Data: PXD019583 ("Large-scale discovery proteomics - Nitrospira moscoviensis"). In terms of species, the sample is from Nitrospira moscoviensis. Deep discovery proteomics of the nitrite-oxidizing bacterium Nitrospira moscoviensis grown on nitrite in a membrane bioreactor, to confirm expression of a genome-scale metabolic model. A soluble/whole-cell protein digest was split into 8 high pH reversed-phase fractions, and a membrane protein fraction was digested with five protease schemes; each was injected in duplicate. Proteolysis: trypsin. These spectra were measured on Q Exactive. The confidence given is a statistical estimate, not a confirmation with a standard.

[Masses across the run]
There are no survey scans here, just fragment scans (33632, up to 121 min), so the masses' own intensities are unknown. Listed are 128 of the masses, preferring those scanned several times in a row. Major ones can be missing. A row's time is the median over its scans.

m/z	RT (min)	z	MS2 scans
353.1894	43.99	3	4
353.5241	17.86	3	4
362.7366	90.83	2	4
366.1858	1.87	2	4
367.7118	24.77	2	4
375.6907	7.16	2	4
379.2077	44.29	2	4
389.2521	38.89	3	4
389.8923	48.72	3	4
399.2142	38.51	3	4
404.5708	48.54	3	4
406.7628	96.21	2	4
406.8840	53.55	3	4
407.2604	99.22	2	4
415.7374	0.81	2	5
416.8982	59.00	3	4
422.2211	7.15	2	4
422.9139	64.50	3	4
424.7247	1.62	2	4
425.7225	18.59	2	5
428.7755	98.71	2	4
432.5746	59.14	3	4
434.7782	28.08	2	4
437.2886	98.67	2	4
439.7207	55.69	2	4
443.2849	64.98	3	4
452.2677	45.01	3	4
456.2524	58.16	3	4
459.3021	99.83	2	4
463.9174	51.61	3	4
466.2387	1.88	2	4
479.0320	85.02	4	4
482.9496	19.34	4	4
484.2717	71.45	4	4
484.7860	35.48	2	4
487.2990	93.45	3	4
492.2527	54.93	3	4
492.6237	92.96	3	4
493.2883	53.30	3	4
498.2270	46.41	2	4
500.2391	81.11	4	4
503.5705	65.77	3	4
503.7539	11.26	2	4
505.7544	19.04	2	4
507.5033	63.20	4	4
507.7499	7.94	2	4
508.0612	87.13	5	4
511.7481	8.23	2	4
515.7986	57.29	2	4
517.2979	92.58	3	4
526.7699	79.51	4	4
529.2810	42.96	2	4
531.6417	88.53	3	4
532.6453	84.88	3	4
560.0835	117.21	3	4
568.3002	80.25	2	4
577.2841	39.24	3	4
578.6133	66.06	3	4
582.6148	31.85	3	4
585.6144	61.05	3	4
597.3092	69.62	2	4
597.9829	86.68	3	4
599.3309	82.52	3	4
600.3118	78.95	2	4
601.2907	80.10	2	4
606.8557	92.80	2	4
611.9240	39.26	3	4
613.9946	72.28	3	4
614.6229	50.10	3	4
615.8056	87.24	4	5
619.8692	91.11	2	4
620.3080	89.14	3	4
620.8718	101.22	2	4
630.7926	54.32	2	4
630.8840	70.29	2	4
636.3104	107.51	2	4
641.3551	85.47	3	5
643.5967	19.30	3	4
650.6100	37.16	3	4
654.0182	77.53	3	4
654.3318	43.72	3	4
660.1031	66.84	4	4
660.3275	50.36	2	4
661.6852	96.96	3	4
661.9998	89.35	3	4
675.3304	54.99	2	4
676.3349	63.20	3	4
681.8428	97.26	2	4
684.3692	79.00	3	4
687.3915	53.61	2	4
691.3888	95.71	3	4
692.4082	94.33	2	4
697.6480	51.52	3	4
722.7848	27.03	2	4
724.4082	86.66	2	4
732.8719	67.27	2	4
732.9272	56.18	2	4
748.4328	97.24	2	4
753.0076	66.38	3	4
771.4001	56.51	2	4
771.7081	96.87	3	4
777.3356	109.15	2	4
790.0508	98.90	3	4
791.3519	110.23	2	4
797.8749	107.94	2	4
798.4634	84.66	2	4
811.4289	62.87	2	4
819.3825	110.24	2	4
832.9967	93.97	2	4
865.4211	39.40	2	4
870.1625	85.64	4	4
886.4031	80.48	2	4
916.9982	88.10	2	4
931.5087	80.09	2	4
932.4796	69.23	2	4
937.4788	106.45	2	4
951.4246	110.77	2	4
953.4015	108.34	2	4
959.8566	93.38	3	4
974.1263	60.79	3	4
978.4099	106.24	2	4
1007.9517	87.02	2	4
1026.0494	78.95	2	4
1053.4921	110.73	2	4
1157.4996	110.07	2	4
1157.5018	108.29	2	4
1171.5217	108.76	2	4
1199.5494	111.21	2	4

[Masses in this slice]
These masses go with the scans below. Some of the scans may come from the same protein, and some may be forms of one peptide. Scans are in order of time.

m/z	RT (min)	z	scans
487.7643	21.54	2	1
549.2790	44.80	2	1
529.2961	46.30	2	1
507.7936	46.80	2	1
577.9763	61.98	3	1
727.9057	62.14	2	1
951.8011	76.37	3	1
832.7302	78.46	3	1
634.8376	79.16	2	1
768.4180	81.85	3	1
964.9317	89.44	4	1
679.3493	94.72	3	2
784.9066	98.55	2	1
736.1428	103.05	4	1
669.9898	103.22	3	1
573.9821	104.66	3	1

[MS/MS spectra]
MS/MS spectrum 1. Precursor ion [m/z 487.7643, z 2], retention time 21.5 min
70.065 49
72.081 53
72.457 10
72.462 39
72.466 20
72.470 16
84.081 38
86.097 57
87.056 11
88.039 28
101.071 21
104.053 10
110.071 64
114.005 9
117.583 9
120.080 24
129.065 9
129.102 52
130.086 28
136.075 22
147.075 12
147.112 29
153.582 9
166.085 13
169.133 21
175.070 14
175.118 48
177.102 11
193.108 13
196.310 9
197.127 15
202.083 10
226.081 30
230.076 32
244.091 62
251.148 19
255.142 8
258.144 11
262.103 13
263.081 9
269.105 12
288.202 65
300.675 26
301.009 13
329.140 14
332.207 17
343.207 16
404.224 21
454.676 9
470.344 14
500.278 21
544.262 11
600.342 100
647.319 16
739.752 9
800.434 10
Sequences that fit:
  SSSLPVSAAR - 0.99
Identified fragments: 600.342 y6 | 244.091 b3-H2O | 86.097 imm(L/I) | 72.081 imm(V) | 70.065 imm(P) | 175.118 y1 | 300.675 y6++ | 404.224 y4 | 175.070 b2 | 262.103 b3 | 147.075 a2 | 258.144 int VSA

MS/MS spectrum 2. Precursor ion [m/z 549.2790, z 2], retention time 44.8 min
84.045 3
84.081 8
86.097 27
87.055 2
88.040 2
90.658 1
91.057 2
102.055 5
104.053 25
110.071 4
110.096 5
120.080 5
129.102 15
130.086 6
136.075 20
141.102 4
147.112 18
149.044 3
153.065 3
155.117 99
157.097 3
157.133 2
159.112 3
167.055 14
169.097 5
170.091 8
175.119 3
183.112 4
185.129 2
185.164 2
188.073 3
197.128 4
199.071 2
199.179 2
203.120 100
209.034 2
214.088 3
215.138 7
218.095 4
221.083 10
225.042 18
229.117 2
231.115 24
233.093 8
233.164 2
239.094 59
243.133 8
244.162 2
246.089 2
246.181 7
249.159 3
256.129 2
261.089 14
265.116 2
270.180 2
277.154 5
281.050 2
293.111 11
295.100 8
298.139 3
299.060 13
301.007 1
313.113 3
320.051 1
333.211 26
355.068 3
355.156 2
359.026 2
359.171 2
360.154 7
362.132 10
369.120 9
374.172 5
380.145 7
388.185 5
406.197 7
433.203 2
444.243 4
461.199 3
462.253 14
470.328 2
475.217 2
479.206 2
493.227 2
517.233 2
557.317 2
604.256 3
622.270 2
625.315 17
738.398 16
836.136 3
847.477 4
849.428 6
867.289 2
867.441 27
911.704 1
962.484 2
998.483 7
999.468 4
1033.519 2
Sequences that fit:
  VMELYESVK - 0.99
Identified fragments: 203.120 a2 | 86.097 imm(L/I) | 867.441 y7 | 333.211 y3 | 104.053 imm(M) | 231.115 b2 | 136.075 imm(Y) | 147.112 y1 | 625.315 y5 | 738.398 y6 | 129.102 y1-H2O | 462.253 y4 | 261.089 int ME | 293.111 int YE | 362.132 int YES-H2O | 243.133 int EL | 233.093 int ME-CO | 84.081 imm(K-NH3) | 380.145 int YES | 360.154 b3 | 215.138 int EL-CO | 406.197 int ELY | 998.483 y8 | 246.181 y2 | 130.086 y1-NH3 | 849.428 y7-H2O | 388.185 int ELY-H2O | 277.154 int LY | 374.172 int MEL | 102.055 imm(E) | 444.243 y4-H2O | 84.045 imm(E-H2O) | 249.159 int LY-CO | 493.227 int LYES | 265.116 int YE-CO

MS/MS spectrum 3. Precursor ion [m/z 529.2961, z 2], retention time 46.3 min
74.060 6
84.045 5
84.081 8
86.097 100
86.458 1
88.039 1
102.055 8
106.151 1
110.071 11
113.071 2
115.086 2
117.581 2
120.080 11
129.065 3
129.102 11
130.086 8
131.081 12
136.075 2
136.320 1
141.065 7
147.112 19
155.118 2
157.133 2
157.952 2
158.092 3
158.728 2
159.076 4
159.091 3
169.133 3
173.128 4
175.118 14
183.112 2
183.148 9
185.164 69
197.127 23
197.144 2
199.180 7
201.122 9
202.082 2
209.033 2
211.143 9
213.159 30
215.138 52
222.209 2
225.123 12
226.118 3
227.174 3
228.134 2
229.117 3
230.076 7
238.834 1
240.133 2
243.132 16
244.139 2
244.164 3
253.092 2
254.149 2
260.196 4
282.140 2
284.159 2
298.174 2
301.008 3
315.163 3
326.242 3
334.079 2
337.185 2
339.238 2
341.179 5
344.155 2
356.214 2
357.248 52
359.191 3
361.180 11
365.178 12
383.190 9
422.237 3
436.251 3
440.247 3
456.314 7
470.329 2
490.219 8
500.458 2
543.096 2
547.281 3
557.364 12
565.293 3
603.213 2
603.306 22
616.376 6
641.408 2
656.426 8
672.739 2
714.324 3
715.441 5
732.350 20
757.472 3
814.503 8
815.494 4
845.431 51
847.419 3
Sequences that fit:
  VILELEGER - 0.99
Identified fragments: 86.097 imm(L/I) | 185.164 a2 | 845.431 y7 | 213.159 b2 | 603.306 y5 | 732.350 y6 | 175.118 y1 | 361.180 y3 | 490.219 y4 | 102.055 imm(E) | 84.045 imm(E-H2O) | 158.092 y1-NH3 | 326.242 b3 | 356.214 int ILE | 344.155 y3-NH3
Further peaks fit a co-eluting peptide: ELGTVTVPIK, 2+, precursor 528.82. Ions: 147.112 y1 | 243.132 b2 | 260.196 y2 | 357.248 y3 | 456.314 y4 | 557.364 y5 | 656.426 y6 | 814.503 y8

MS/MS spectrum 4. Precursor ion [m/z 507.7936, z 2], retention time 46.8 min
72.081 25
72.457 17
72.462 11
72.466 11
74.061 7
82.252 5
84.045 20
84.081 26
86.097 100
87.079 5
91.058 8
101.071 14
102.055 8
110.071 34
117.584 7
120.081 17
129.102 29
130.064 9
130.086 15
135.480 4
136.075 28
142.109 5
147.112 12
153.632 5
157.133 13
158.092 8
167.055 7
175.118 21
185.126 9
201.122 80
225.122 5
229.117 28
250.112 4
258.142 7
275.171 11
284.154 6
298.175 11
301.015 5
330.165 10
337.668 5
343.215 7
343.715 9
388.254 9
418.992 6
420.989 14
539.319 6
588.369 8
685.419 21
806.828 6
Sequences that fit:
  DLTPSLIQK - 0.99
Identified fragments: 86.097 imm(L/I) | 201.122 a2 | 129.102 y1-H2O | 229.117 b2 | 84.081 imm(K-NH3) | 685.419 y6 | 84.045 imm(Q-NH3) | 130.086 y1-NH3 | 101.071 imm(Q) | 147.112 y1 | 298.175 int PSL | 275.171 y2 | 330.165 b3 | 388.254 y3 | 588.369 y5 | 343.215 y6++ | 258.142 y2-NH3 | 74.061 imm(T) | 539.319 int PSLIQ

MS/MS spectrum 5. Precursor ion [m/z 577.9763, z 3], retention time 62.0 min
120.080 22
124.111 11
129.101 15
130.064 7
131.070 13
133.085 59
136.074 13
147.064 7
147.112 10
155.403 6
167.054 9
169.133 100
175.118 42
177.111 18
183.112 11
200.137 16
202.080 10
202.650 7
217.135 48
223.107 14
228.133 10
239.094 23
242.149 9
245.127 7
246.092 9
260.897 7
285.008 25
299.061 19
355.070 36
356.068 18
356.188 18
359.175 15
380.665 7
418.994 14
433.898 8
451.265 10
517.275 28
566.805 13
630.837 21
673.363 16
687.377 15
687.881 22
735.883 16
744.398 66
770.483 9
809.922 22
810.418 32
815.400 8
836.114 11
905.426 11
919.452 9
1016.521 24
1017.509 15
Sequences that fit:
  LMNLQVPERAEYLR - 0.99
Identified fragments: 744.398 y12++ | 217.135 a2 | 175.118 y1 | 810.418 y13++ 13C | 517.275 y8++ | 1016.521 y8-NH3 | 809.922 y13++ | 687.881 y11++ 13C | 630.837 y10++ | 735.883 y12-NH3++ | 687.377 y11++ | 359.175 b3 | 136.074 imm(Y) | 566.805 y9++ | 451.265 y3 | 919.452 y7-NH3 | 245.127 b2

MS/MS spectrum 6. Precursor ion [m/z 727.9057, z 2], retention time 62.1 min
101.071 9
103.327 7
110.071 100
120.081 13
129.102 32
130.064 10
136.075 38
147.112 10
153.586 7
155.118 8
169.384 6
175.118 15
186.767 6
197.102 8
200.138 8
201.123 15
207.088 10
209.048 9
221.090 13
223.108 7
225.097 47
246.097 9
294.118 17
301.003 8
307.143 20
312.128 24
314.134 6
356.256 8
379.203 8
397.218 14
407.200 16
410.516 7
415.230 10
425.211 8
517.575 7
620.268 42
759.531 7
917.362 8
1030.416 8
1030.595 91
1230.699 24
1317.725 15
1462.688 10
Sequences that fit:
  HSSIPVFAIGGITR - 0.90
Identified fragments: 110.071 imm(H) | 1030.595 y10 | 225.097 b2 | 1230.699 y12 | 312.128 b3 | 294.118 b3-H2O | 407.200 b4-H2O | 175.118 y1 | 201.123 int SI | 397.218 a4 | 120.081 imm(F) | 415.230 int PVFA | 207.088 b2-H2O | 197.102 a2 | 425.211 b4

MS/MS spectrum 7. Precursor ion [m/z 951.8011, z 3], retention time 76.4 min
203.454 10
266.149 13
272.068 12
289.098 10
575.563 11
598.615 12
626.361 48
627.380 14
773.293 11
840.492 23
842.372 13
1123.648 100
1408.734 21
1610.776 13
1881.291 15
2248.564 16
Sequences that fit:
  QC[+57.0215]LEQMQEGPIMADVPSVTLPPKER - 0.60
Identified fragments: 1123.648 y10 | 626.361 y5 | 840.492 y7 | 272.068 b2-NH3 | 773.293 b6-NH3 | 289.098 b2

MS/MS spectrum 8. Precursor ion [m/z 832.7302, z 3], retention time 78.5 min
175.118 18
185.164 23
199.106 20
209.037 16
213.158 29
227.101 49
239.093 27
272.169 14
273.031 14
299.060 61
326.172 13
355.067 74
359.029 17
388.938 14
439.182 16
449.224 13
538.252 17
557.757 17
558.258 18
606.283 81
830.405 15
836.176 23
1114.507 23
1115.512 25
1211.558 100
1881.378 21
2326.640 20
Sequences that fit:
  IVFAMANPDPEVPPEIAMTHC[+57.0215]R at M+1 - 0.60
Identified fragments: 1211.558 y10 | 606.283 y10++ | 213.158 b2 | 1115.512 y9 13C | 185.164 a2 | 1114.507 y9 | 558.258 y9++ 13C | 175.118 y1 | 557.757 y9++ | 439.182 int PDPE | 326.172 int PEV

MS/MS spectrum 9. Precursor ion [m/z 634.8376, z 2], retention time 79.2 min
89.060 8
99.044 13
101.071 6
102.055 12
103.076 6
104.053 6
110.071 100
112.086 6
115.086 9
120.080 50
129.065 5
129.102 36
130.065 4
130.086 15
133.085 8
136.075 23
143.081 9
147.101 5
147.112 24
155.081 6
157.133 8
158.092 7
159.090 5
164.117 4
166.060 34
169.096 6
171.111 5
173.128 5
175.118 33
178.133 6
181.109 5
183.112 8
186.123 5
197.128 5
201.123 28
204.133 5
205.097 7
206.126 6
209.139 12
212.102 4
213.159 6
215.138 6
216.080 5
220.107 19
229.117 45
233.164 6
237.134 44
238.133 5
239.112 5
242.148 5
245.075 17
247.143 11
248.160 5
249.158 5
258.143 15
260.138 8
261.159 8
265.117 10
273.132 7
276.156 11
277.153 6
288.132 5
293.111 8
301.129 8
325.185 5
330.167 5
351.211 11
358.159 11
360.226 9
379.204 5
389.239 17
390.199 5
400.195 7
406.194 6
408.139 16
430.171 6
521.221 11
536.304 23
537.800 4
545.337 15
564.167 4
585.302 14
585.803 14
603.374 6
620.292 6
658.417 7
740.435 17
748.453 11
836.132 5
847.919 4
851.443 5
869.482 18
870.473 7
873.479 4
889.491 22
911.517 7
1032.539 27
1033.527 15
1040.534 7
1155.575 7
Sequences that fit:
  IDEYIVFLEK - 0.99
Identified fragments: 120.080 imm(F) | 229.117 b2 | 129.102 y1-H2O | 201.123 a2 | 147.112 y1 | 536.304 y4 | 136.075 imm(Y) | 389.239 y3 | 408.139 int DEY | 258.143 y2-H2O | 130.086 y1-NH3 | 102.055 imm(E) | 748.453 y6 | 521.221 b4 | 276.156 y2 | 358.159 b3 | 360.226 int IVF | 1155.575 y9 | 911.517 y7 | 406.194 int EYI | 390.199 int FLE | 330.167 a3

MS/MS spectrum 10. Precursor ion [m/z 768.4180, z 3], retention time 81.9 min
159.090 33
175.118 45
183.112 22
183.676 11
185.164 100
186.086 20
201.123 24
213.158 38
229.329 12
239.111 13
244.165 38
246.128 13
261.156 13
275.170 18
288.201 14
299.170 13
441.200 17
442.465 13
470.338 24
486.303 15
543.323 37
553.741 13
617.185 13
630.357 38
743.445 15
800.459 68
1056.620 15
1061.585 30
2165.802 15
Sequences that fit:
  TKGVAVISAEDAVNFGLSGPTLR at M+1 - 0.90
Identified fragments: 800.459 y8 | 175.118 y1 | 630.357 y6 | 543.323 y5 | 1061.585 y10 | 486.303 y4 | 743.445 y7 | 288.201 y2

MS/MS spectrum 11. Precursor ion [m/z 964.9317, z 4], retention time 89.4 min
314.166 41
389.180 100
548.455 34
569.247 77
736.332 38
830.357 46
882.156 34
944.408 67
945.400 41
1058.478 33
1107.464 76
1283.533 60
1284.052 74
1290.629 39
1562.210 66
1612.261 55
Sequences that fit:
  LAEEGTYHQFIPHTDRLDYVC[+57.0215]AMYNNFAYC[+57.0215]R at M+2 - 0.60
Identified fragments: 569.247 y4 | 1107.464 y8 | 944.408 y7 | 1283.533 y20++ | 830.357 y6 | 314.166 b3 | 1058.478 y16++

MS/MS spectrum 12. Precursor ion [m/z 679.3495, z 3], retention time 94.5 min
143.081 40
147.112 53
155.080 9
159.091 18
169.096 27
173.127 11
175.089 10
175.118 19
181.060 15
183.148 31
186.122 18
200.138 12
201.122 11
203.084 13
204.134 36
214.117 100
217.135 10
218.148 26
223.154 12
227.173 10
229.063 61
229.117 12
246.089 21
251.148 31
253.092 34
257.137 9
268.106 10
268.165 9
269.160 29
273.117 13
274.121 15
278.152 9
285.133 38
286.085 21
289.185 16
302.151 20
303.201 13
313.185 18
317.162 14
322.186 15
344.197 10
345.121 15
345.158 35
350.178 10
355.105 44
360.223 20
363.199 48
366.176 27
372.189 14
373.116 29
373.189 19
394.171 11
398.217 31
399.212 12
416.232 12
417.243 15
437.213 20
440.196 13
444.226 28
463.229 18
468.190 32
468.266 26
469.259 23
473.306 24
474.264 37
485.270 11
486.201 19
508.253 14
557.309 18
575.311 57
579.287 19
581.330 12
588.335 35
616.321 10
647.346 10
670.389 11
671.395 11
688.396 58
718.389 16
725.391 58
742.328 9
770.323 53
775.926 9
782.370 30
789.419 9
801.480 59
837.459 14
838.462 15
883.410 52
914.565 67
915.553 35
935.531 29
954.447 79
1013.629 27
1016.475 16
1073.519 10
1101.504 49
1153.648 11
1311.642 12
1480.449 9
Sequences that fit: unknown

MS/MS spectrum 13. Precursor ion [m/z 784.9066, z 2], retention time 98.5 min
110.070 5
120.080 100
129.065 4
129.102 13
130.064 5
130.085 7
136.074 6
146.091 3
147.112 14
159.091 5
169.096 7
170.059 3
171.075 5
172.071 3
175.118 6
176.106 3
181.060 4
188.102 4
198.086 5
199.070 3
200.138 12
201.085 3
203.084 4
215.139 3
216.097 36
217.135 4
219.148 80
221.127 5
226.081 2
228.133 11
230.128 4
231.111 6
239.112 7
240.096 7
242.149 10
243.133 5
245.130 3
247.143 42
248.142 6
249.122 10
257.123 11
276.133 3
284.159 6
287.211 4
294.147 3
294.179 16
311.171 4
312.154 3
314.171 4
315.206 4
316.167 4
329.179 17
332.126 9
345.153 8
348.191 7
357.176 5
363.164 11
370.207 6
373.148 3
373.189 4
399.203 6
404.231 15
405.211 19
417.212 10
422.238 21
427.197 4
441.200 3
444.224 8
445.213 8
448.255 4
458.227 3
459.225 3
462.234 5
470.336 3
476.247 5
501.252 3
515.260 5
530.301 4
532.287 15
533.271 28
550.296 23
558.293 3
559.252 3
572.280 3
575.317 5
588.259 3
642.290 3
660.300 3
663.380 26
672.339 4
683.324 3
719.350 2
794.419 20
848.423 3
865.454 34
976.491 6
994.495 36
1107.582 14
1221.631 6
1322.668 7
Sequences that fit:
  VFTNLEAMIQQFK - 0.99
Identified fragments: 120.080 imm(F) | 219.148 a2 | 247.143 b2 | 994.495 y8 | 216.097 int TN | 865.454 y7 | 533.271 y4-NH3 | 663.380 y5 | 550.296 y4 | 422.238 y3 | 794.419 y6 | 405.211 y3-NH3 | 329.179 int TNL | 294.179 y2 | 532.287 y4-H2O | 147.112 y1 | 1107.582 y9 | 129.102 y1-H2O | 200.138 int NL-CO | 363.164 int FTN | 257.123 int QQ | 228.133 int NL | 249.122 int FT | 242.149 int IQ | 332.126 int EAM | 345.153 int FTN-H2O | 444.224 b4-H2O | 445.213 int LEAM | 1322.668 y11 | 348.191 b3 | 130.085 y1-NH3 | 1221.631 y10 | 370.207 int IQQ | 231.111 int FT-H2O | 976.491 y8-H2O | 357.176 int NLE | 198.086 int TN-H2O | 476.247 int FTNL | 575.317 b5 | 462.234 b4 | 243.133 int LE | 221.127 int FT-CO | 316.167 int AMI | 314.171 int LEA | 373.189 int MIQ | 188.102 int TN-CO | 311.171 int TNL-H2O | 203.084 int AM | 217.135 int MI-CO | 558.293 b5-NH3 | 245.130 int MI | 201.085 int EA | 848.423 y7-NH3 | 276.133 int QF | 215.139 int LE-CO

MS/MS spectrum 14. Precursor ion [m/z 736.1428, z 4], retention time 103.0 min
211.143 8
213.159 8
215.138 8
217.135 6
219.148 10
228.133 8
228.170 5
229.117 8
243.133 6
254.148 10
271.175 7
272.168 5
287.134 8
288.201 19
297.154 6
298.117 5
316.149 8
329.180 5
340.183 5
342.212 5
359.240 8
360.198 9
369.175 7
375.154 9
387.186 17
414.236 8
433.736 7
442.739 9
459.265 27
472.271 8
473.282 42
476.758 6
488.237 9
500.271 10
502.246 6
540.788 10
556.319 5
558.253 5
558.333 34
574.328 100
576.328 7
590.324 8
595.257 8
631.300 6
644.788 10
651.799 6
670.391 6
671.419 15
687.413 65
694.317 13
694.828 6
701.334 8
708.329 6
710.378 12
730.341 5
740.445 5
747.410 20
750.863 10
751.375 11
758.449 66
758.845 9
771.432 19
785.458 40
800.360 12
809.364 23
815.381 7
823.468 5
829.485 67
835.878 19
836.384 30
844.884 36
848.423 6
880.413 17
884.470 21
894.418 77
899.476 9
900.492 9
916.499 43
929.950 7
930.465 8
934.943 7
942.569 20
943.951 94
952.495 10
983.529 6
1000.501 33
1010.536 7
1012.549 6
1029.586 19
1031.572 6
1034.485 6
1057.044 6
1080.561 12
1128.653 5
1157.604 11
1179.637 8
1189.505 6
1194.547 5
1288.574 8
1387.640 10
Sequences that fit:
  ASLDLPVMHDDQHGTAVVILAALTNALR - 0.99
Identified fragments: 574.328 y5 | 943.951 b18++ | 894.418 b17++ | 829.485 y8 | 758.449 y7 | 687.413 y6 | 473.282 y4 | 844.884 b16++ | 1000.501 b19++ | 836.384 b16-H2O++ 13C | 809.364 b15++ | 942.569 y9 | 835.878 b16-H2O++ | 288.201 y2 | 387.186 b4 | 800.360 b15-H2O++ | 254.148 b3-H2O | 500.271 b5 | 758.845 b14++ | 229.117 int LD | 213.159 int VI | 211.143 int LP | 215.138 int LT | 359.240 y3 | 287.134 int TNA | 316.149 int SLD | 472.271 a5 | 369.175 b4-H2O | 271.175 y2-NH3 | 934.943 b18-H2O++ | 1057.044 b20++ | 670.391 y6-NH3 | 1194.547 b11 | 342.212 y3-NH3 | 329.180 int LTN | 556.319 y5-H2O | 740.445 y7-H2O
Further peaks fit a co-eluting peptide: VKADPAQLEQVLMNLVVNAR, 3+, precursor 736.74. Ions: 228.170 b2 | 360.198 y3 | 414.236 b4 | 459.265 y4 | 558.333 y5 | 671.419 y6 | 710.378 b7 | 785.458 y7 | 823.468 b8 | 916.499 y8 | 1029.586 y9 | 1080.561 b10 | 1128.653 y10 | 1179.637 b11

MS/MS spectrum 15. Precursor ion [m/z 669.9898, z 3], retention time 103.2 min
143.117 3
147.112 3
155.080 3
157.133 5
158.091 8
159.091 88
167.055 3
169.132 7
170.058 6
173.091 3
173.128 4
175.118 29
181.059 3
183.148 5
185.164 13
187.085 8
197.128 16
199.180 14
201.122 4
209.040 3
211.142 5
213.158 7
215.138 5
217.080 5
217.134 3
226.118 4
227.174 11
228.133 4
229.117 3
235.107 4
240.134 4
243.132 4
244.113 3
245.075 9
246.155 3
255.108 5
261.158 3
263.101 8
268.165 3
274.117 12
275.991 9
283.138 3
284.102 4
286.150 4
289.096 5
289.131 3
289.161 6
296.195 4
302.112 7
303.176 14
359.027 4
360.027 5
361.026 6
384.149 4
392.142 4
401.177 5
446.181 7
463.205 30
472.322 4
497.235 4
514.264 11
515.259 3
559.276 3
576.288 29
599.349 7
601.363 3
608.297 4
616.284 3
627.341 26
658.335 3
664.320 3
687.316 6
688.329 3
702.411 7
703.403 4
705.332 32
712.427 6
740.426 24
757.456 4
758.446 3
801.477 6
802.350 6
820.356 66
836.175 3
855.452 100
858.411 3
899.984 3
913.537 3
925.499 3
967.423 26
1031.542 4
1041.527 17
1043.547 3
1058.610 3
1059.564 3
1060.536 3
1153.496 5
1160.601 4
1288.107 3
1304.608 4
Sequences that fit:
  DREILLDWFDELC[+57.0215]GAR - 0.99
Identified fragments: 855.452 b7 | 159.091 imm(W) | 820.356 y7 | 705.332 y6 | 463.205 y4 | 576.288 y5 | 175.118 y1 | 627.341 b5 | 967.423 y8 | 740.426 b6 | 1041.527 b8 | 199.180 int IL-CO | 303.176 y3 | 274.117 int DW-CO | 227.174 int IL | 514.264 b4 | 245.075 int DE | 158.091 y1-NH3 | 263.101 int FD | 599.349 a5 | 302.112 int DW | 446.181 y4-NH3 | 712.427 a6 | 802.350 y7-H2O | 687.316 y6-H2O | 401.177 b3 | 217.080 int DE-CO | 215.138 int EI-CO | 255.108 b2-NH3 | 289.096 int C[+57.0215]GA | 1153.496 y9 | 497.235 b4-NH3 | 201.122 int LD-CO | 286.150 y3-NH3 | 235.107 int FD-CO | 384.149 b3-NH3 | 392.142 int FDE | 243.132 int EI | 229.117 int LD | 246.155 y2

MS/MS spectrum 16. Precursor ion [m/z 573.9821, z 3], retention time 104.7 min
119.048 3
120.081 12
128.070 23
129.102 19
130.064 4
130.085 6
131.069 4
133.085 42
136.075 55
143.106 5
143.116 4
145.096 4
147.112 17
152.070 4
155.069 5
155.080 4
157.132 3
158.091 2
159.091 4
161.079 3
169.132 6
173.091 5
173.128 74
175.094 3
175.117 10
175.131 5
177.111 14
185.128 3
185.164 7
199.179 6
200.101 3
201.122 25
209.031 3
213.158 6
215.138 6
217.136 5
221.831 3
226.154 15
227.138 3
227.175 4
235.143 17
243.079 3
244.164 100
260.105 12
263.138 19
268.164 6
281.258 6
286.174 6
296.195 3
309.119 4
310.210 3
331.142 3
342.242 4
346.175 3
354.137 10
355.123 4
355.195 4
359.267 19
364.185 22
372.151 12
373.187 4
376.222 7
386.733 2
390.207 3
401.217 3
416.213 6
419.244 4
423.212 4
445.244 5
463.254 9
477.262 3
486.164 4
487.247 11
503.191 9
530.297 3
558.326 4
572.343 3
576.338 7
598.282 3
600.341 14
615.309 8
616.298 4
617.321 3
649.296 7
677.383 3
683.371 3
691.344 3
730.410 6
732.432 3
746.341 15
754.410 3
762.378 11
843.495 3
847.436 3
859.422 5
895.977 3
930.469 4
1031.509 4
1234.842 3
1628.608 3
Sequences that fit:
  SLYVLLTALMQAGDPK - 0.99
Identified fragments: 244.164 y2 | 173.128 a2 | 136.075 imm(Y) | 201.122 b2 | 364.185 b3 | 263.138 int YV | 129.102 y1-H2O | 235.143 int YV-CO | 147.112 y1 | 746.341 y7 | 226.154 y2-H2O | 372.151 int QAGD | 260.105 int MQ | 487.247 y5 | 463.254 b4 | 615.309 y6 | 185.164 int VL-CO | 576.338 b5 | 376.222 int LYV | 199.179 int LL-CO | 286.174 int LTA | 416.213 y4 | 130.085 y1-NH3 | 215.138 int LT | 268.164 int LTA-H2O | 213.158 int VL | 859.422 y8 | 445.244 b4-H2O | 173.091 int TA | 227.175 int LL | 558.326 b5-H2O | 930.469 y9 | 145.096 int TA-CO | 1031.509 y10 | 373.187 int LMQ | 155.080 int TA-H2O | 843.495 b8-H2O | 346.175 b3-H2O | 227.138 y2-NH3 | 157.132 int AL-CO | 598.282 y6-NH3 | 200.101 int QA | 185.128 int AL | 331.142 int MQA

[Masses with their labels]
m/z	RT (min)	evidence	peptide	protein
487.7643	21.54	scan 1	SSSLPVSAAR	thiE
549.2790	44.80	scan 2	VMELYESVK	nuoD
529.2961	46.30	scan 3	VILELEGER	nuoD
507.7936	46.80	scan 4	DLTPSLIQK	nuoD
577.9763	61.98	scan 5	LMNLQVPERAEYLR	nuoD
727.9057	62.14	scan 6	HSSIPVFAIGGITR	thiE
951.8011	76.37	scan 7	QC[+57.0215]LEQMQEGPIMADVPSVTLPPKER (uncertain)	nuoD, if the peptide is right
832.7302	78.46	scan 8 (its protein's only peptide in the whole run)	IVFAMANPDPEVPPEIAMTHC[+57.0215]R at M+1 (uncertain)	maeA, if the peptide is right (rests on one peptide)
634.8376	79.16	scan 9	IDEYIVFLEK	nuoD
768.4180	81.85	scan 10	TKGVAVISAEDAVNFGLSGPTLR at M+1	nuoD
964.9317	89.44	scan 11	LAEEGTYHQFIPHTDRLDYVC[+57.0215]AMYNNFAYC[+57.0215]R at M+2 (uncertain)	nuoD, if the peptide is right
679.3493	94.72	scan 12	unknown	-
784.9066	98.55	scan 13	VFTNLEAMIQQFK	nuoD
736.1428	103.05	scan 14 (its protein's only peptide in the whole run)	ASLDLPVMHDDQHGTAVVILAALTNALR	maeA (rests on one peptide)
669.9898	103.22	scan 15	DREILLDWFDELC[+57.0215]GAR	nuoD
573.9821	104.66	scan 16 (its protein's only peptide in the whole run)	SLYVLLTALMQAGDPK	HTH cro/C1-type domain-containing protein (A0A0K2GF37) (rests on one peptide)

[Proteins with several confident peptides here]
- Scans 1 and 6: 2 peptides of Thiamine-phosphate synthase (thiE, A0A0K2GG85). These scans cover residues 88-97 and 156-169 of its 208 residues.
- Scans 2, 3, 4, 5, 9, 10, 13 and 15: 8 peptides of NADH-quinone oxidoreductase subunit D (nuoD, A0A0K2G6W7). These scans cover residues 48-56, 109-122, 157-172, 186-194, 206-215, 223-245, 285-293 and 322-334 of its 414 residues. Scans 7 and 11 may belong here too.